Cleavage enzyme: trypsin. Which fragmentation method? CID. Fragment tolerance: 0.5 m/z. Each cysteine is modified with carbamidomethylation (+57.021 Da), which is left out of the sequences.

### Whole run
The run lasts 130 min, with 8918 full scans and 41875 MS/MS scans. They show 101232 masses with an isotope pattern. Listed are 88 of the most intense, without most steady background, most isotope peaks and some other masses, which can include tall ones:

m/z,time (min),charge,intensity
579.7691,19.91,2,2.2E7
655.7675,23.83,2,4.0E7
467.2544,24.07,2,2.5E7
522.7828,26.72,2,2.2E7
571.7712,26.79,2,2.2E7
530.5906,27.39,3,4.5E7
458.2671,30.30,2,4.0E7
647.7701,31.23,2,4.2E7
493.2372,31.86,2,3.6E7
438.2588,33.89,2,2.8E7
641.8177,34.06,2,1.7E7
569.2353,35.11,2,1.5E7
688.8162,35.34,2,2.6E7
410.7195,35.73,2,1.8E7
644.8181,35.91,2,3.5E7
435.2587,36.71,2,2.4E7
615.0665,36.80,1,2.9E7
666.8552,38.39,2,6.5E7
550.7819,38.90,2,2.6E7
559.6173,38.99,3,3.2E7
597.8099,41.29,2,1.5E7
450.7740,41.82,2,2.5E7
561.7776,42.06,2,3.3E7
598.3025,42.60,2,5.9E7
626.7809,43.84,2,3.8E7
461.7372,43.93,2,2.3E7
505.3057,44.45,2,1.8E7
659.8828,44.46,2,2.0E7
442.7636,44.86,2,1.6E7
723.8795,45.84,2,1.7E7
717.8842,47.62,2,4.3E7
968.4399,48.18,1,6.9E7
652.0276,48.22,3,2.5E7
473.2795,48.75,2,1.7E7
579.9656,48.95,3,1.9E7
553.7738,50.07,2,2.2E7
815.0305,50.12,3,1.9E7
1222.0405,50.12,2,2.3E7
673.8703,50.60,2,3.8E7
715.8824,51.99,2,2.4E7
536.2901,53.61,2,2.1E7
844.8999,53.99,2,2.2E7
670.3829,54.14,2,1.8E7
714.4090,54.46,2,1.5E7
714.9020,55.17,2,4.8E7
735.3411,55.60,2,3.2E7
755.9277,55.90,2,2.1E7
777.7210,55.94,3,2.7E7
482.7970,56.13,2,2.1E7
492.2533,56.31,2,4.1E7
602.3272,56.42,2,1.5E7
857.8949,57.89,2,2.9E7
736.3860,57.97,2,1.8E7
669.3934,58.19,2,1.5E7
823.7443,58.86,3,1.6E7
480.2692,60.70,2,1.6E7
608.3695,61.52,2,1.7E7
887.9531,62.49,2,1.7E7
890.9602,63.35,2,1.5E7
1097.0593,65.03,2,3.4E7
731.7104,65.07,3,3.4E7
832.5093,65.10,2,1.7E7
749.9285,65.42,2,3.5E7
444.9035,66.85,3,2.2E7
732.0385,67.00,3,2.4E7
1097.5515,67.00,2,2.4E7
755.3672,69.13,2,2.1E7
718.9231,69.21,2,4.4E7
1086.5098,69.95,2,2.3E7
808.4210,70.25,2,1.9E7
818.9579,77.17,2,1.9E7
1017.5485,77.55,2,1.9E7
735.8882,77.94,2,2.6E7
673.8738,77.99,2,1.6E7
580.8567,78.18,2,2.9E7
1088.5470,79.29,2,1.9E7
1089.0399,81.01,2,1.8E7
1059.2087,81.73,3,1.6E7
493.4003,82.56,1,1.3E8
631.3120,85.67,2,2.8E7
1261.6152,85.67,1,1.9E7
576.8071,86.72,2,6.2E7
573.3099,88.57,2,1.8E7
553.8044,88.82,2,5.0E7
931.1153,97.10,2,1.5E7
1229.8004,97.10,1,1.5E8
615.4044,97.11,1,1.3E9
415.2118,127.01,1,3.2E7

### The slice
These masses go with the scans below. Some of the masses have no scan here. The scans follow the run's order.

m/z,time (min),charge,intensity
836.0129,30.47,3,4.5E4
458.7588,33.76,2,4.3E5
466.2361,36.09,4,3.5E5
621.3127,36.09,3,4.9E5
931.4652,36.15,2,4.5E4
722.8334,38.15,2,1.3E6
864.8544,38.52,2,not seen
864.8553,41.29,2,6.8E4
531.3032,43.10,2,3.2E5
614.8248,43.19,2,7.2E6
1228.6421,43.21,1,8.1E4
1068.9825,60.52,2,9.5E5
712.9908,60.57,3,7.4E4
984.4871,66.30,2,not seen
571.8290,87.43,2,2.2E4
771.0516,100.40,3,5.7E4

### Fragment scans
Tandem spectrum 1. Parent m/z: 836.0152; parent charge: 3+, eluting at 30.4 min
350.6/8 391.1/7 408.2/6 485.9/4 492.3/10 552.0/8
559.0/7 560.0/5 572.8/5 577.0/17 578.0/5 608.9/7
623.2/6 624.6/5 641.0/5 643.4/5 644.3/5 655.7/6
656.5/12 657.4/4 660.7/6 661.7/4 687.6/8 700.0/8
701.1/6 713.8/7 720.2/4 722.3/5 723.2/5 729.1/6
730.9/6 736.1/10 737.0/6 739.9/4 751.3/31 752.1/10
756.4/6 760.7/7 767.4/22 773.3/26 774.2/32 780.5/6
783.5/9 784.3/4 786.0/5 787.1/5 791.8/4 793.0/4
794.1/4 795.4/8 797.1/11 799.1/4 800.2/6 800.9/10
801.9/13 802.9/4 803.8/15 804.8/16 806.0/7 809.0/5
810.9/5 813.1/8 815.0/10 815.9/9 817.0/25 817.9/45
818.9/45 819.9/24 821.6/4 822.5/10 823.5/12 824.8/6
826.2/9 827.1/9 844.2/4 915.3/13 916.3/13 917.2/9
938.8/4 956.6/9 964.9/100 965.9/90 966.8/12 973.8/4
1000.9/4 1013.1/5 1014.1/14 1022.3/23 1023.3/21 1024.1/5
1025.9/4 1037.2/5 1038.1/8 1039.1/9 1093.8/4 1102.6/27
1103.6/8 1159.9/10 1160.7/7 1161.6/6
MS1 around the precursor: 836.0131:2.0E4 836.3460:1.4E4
Fragment matches: y9++ (492.3) | b5 (577.0) | b5 isotope (578.0) | y5 (643.4) | y13++ (767.4) | y14-H2O++ (822.5) | b8-H2O (826.2) | b8 (844.2) | y17++ (964.9) | y18++ (1022.3) | y19++ (1102.6) | y20++ (1159.9)
Match: DADCDPGLQCETCPAN(+0.98)GNTRPR at M+1
Estimated confidence: very low

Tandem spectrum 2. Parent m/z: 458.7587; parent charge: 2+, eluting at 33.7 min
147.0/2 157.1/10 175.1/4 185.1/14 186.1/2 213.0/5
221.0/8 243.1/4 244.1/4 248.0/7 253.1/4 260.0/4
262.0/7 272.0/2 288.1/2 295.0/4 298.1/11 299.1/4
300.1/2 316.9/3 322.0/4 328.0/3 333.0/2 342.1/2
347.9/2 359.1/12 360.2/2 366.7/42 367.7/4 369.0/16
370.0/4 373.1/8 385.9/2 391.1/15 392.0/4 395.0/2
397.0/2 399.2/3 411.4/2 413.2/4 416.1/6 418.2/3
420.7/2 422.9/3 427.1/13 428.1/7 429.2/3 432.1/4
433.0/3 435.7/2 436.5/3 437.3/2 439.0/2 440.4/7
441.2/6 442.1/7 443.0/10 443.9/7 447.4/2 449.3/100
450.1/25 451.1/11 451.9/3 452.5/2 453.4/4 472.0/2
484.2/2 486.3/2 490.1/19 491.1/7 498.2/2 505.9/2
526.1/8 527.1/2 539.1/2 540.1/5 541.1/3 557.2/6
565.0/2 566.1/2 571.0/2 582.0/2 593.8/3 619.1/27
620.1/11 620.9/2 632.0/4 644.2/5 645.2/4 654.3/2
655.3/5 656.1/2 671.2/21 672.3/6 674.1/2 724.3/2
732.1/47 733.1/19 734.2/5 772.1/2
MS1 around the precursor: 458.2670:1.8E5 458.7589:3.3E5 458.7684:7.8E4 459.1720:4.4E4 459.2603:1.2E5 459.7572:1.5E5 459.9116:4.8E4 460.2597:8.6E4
Fragment matches: a2 or y1-H2O (157.1) | b2 (185.1) | y2 (262.0) | b3 (298.1) | y6++ (366.7) | y3 (391.1) | y3 isotope (392.0) | b4 (427.1) | precursor-H2O++ (449.3) | y4 (490.1) | y4 isotope (491.1) | b5 (526.1) | b5 isotope (527.1) | y5 (619.1) | y5 isotope (620.1) | b6 (655.3) | b6 isotope (656.1) | y6 (732.1) | y6 isotope (733.1)
Match: ALLEVESR
Estimated confidence: high

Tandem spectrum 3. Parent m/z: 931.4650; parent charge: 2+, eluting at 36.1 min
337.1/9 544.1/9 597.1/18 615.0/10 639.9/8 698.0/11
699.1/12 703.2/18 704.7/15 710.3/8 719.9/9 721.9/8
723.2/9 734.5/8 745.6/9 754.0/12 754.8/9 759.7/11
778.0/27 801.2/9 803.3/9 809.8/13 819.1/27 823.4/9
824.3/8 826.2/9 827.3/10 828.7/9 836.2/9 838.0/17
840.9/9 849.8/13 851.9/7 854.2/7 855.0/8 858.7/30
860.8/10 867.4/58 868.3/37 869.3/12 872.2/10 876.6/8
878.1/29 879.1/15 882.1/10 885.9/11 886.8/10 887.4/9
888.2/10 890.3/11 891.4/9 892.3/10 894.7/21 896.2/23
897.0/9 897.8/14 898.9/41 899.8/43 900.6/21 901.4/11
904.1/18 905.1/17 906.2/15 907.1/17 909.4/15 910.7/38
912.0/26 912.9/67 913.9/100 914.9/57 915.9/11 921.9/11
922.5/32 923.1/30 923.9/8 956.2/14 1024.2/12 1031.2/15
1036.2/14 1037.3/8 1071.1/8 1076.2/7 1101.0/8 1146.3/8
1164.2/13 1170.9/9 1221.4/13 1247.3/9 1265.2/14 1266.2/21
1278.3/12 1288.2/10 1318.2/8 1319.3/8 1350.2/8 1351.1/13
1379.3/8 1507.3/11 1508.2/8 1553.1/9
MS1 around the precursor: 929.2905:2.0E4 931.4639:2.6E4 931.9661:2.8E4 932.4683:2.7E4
Fragment matches: b3-H2O (337.1) | y4 (544.1) | b5 (597.1) | y5 (615.0) | b6 (698.0) | y6 (778.0) | b7 (826.2) | b14++ or y14-H2O++ (858.7) | y14++ (867.4) | y7 (907.1) | precursor-H2O++ (922.5) | y8 (1036.2) | y8 isotope (1037.3) | y9 (1164.2) | b10 or y10-H2O (1247.3) | y10 (1265.2) | b11 (1318.2) | b11 isotope (1319.3)
Match: KPEEITKEEYASFYK
Estimated confidence: high

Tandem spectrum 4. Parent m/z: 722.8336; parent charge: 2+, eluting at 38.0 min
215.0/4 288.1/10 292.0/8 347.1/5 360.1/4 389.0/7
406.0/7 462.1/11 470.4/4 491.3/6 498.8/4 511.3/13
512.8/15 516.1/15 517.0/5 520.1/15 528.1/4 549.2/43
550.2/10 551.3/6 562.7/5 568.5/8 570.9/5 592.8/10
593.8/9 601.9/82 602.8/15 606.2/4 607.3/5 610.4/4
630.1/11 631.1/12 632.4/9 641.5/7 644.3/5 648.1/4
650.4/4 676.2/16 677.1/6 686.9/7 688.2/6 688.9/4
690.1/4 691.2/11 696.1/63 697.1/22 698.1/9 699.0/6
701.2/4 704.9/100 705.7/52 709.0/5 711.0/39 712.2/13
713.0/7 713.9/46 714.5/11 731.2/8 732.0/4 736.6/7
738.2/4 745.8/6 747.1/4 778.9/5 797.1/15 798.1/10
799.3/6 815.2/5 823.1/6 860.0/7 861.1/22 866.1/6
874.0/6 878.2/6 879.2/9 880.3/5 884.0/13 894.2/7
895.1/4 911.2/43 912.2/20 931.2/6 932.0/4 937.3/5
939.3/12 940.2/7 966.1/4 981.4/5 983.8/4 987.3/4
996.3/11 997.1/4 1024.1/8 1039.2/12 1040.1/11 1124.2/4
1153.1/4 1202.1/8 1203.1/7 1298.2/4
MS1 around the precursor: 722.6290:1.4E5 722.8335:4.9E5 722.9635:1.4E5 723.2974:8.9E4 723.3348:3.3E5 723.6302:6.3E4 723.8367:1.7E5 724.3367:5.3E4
Fragment matches: a2 (215.0) | y3 (347.1) | b3 (406.0) | y4 (462.1) | b4-H2O (516.1) | y9++ (520.1) | y5 (549.2) | y5 isotope (550.2) | y10-H2O++ (592.8) | y10++ (601.9) | b5-H2O (630.1) | b5-NH3 (631.1) | b5 (648.1) | y6 (696.1) | y6 isotope (697.1) | precursor-H2O++ (713.9) | b6-H2O (731.2) | y7 (797.1) | y7 isotope (798.1) | b7-H2O (878.2) | b7-NH3 (879.2) | b7-NH3 isotope (880.3) | y8-NH3 (894.2) | y8-NH3 isotope (895.1) | y8 (911.2) | y8 isotope (912.2) | b8-NH3 (966.1) | y9 (1039.2)
Match: ELYQNTFSDAEK
Estimated confidence: high

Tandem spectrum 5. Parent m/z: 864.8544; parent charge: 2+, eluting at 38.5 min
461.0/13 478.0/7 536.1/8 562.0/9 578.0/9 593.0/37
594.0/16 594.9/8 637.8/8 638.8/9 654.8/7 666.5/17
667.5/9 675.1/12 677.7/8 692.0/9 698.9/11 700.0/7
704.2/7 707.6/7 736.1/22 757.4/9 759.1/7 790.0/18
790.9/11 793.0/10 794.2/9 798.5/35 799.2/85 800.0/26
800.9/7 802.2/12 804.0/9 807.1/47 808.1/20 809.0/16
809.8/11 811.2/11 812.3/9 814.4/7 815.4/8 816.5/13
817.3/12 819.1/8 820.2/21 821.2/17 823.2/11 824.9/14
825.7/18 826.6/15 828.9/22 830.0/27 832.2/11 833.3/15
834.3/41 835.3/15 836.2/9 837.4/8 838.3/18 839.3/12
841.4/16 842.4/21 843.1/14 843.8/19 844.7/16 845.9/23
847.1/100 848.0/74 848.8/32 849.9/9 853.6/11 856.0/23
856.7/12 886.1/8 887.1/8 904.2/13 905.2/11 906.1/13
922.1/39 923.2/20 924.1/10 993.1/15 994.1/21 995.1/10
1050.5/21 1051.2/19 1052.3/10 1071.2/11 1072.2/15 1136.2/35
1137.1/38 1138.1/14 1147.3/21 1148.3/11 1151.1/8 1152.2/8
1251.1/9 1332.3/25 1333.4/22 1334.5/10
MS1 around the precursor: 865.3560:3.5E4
Fragment matches: y4-NH3 (461.0) | y4 (478.0) | b5 (578.0) | y5 (593.0) | y5 isotope (594.0) | y6 (692.0) | b7 (736.1) | y7-NH3 (790.0) | y7-NH3 isotope (790.9) | y7 (807.1) | y7 isotope (808.1) | b8 (823.2) | b9-H2O (904.2) | y8 (906.1) | b9 (922.1) | b9 isotope (923.2) | b11 (1136.2)
Match: EPYSTSASVDVDCNAN
Estimated confidence: low

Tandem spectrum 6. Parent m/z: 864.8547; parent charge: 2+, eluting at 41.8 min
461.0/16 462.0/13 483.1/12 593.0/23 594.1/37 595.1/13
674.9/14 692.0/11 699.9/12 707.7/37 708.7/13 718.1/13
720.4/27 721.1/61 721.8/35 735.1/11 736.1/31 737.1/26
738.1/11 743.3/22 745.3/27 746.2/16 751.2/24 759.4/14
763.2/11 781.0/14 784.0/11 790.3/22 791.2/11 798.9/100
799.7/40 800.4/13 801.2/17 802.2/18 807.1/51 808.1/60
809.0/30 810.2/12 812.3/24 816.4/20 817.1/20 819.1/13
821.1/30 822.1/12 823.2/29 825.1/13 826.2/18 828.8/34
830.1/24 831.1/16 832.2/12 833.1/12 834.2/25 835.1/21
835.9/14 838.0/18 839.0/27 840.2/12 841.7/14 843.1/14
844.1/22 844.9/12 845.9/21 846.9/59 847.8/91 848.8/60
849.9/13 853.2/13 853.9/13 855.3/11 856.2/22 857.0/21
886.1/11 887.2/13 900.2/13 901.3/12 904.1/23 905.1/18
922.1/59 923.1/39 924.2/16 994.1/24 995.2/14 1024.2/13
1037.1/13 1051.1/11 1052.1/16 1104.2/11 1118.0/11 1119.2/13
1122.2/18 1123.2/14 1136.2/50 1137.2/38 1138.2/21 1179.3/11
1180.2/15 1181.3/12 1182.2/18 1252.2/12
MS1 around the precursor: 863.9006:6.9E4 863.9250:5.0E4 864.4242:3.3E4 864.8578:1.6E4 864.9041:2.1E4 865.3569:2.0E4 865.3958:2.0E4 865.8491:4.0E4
Fragment matches: y5 (593.0) | y6 (692.0) | b7-H2O (718.1) | b7 (736.1) | y7 (807.1) | b8 (823.2) | b9 (922.1) | b9 isotope (923.1) | b10 (1037.1) | b11 (1136.2) | b11 isotope (1137.2) | y12 (1252.2)
Match: EPYSTSASVDVDCNAN
Estimated confidence: low

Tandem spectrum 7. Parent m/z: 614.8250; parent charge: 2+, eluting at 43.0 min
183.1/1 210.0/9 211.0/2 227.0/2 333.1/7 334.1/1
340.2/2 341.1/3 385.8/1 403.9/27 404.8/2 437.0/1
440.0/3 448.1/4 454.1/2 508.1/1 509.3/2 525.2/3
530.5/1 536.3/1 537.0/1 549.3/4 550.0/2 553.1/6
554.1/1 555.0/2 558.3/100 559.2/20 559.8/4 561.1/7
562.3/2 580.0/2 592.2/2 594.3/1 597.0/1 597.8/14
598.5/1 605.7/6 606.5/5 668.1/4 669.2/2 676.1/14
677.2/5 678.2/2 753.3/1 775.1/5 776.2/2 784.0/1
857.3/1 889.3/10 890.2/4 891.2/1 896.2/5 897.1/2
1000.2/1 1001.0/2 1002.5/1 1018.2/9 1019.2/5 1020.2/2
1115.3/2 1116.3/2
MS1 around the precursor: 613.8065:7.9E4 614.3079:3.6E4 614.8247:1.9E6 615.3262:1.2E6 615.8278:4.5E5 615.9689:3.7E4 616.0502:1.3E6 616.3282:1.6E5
Fragment matches: y3 (333.1) | y4 (448.1) | a5 (525.2) | b5 (553.1) | b5 isotope (554.1) | y10++ (558.3) | y5 (561.1) | y5 isotope (562.3) | precursor-H2O++ (605.7) | b6 (668.1) | b6 isotope (669.2) | y6 (676.1) | y6 isotope (677.2) | y7 (775.1) | y7 isotope (776.2) | y8 (889.3) | y8 isotope (890.2) | b8 (896.2) | b8 isotope (897.1) | y9 (1018.2) | y9 isotope (1019.2) | y10 (1115.3) | y10 isotope (1116.3)
Match: LPENVDLDSVK
Estimated confidence: high

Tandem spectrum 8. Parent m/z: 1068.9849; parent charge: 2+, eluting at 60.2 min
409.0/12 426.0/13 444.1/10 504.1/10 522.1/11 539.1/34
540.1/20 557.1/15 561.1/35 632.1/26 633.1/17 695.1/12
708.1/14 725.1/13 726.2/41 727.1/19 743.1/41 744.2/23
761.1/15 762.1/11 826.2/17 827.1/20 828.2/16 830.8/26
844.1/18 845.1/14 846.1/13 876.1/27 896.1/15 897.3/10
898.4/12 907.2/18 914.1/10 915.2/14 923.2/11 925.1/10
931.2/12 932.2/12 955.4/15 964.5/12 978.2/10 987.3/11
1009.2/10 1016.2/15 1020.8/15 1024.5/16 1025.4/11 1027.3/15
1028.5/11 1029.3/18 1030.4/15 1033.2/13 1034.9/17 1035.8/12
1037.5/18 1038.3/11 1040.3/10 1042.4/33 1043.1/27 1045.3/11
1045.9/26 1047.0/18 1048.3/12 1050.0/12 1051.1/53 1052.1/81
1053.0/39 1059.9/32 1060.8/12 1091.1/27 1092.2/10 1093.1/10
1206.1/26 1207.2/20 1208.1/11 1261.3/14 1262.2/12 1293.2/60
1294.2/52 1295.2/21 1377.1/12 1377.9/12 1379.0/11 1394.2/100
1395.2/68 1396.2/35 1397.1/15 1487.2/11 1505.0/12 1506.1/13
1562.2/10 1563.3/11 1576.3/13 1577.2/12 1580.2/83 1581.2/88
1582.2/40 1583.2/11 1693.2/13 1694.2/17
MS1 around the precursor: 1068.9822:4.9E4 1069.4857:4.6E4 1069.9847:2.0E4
Fragment matches: b4-H2O (426.0) | y4 (504.1) | b5-H2O (539.1) | b5 (557.1) | y5 (561.1) | y6 (632.1) | b6-H2O (725.1) | b6 (743.1) | b6 isotope (744.2) | y7 (761.1) | b7-H2O (826.2) | b7-NH3 (827.1) | b7 (844.1) | y8 (876.1) | b8-NH3 (914.1) | b8 (931.2) | precursor-H2O++ (1059.9) | y10 (1091.1) | y10 isotope (1092.2) | y11 (1206.1) | y11 isotope (1207.2) | b11 (1261.3) | b11 isotope (1262.2) | y12 (1293.2) | y12 isotope (1294.2) | y13 (1394.2) | y13 isotope (1395.2) | b14 (1576.3) | b14 isotope (1577.2) | y14 (1580.2) | y14 isotope (1581.2)
Match: DNLTLWTSDNTDEAGDEIK
Estimated confidence: high

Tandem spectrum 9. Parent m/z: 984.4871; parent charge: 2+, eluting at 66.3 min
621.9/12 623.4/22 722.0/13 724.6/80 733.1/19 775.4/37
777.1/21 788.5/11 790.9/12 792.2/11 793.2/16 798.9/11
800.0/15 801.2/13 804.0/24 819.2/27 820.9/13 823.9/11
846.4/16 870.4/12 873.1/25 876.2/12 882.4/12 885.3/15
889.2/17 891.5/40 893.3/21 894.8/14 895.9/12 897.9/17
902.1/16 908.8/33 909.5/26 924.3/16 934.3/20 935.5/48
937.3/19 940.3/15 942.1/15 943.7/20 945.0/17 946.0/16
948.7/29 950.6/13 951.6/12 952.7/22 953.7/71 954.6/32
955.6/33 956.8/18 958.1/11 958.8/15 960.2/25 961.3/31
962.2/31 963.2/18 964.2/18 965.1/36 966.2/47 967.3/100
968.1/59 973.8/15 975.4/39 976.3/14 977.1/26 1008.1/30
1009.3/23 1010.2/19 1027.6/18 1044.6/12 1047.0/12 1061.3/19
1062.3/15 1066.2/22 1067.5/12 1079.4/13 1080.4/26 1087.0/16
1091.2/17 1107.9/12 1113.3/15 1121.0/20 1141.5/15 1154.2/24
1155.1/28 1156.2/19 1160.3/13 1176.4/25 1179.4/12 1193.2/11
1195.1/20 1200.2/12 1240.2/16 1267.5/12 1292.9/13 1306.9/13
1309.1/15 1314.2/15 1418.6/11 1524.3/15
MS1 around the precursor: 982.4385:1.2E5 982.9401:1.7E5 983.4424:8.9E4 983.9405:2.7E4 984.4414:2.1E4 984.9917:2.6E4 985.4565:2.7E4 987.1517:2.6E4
Fragment matches: y5 (623.4) | b7 (788.5) | y7 (793.2) | y8 (953.7) | y8 isotope (954.6) | precursor-H2O++ (975.4)
Match: IAMENTQILCAVM(+15.99)LDTK at M+1
Estimated confidence: very low

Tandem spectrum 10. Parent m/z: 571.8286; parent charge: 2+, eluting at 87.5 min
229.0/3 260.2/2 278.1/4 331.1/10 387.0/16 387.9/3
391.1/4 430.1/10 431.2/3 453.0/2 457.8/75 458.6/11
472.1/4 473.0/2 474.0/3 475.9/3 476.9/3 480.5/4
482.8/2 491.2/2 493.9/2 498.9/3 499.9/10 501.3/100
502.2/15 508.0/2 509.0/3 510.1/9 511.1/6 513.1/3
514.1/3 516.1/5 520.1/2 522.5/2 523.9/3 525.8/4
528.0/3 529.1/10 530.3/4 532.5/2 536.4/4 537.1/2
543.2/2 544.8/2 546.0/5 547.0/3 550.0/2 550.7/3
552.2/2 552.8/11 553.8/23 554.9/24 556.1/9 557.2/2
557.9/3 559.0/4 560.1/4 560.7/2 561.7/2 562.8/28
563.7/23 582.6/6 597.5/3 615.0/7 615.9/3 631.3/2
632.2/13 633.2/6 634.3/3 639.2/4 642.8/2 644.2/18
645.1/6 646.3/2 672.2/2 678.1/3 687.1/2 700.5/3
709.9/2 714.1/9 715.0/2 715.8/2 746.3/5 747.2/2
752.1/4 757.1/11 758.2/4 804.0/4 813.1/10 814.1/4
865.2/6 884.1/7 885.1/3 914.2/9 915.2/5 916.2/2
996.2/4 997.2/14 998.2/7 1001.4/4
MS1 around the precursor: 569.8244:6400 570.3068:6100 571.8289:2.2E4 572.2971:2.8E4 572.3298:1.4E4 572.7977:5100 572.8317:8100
Fragment matches: b2 (229.0) | y2-H2O (260.2) | y2 (278.1) | y8++ (457.8) | y9++ (501.3) | b5 (510.1) | precursor-H2O++ (562.8) | b6 (639.2)
Match: (+42.01)-VSPAIELLMK
Estimated confidence: high

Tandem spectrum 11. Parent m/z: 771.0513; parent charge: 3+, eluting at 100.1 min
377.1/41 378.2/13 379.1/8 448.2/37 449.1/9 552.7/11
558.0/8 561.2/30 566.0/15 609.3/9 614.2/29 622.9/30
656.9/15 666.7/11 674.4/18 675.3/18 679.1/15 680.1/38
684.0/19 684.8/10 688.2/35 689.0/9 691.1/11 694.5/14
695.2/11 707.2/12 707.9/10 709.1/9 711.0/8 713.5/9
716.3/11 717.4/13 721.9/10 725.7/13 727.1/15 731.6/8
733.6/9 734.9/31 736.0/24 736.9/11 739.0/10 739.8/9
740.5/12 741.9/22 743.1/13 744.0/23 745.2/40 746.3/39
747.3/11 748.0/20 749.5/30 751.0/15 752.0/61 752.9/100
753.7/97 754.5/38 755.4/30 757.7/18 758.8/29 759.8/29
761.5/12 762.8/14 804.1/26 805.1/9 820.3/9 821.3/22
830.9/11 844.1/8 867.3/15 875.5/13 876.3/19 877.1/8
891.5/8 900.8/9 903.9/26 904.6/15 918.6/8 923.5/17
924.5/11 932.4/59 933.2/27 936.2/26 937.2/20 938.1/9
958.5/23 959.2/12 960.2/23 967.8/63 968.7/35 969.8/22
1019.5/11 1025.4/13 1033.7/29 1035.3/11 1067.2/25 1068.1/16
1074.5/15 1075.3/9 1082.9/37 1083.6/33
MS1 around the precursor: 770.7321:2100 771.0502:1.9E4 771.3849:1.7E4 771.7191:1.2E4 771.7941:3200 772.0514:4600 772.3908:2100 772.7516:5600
Fragment matches: y3 (377.1) | y3 isotope (378.2) | y4 (448.2) | y4 isotope (449.1) | b10-NH3++ (558.0) | y5 (561.2) | b11++ (622.9) | y6 (674.4) | b12++ (688.2) | y7 (821.3) | b16++ (932.4) | b17++ (967.8) | b19++ (1082.9)
Match: KQDDGPYPTELMDFLIAMVK
Estimated confidence: high

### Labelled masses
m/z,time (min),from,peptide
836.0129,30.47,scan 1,DADCDPGLQCETCPAN(+0.98)GNTRPR at M+1 (only a guess)
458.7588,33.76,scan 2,ALLEVESR
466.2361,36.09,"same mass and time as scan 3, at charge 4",KPEEITKEEYASFYK
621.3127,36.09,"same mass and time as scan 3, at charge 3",KPEEITKEEYASFYK
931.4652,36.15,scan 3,KPEEITKEEYASFYK
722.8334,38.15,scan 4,ELYQNTFSDAEK
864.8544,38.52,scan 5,EPYSTSASVDVDCNAN (only a guess)
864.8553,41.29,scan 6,EPYSTSASVDVDCNAN (only a guess)
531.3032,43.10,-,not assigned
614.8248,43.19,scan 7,LPENVDLDSVK
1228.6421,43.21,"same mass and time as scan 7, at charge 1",LPENVDLDSVK
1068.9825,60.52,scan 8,DNLTLWTSDNTDEAGDEIK
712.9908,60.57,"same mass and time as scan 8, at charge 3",DNLTLWTSDNTDEAGDEIK
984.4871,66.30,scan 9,IAMENTQILCAVM(+15.99)LDTK at M+1 (only a guess)
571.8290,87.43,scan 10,(+42.01)-VSPAIELLMK
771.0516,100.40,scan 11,KQDDGPYPTELMDFLIAMVK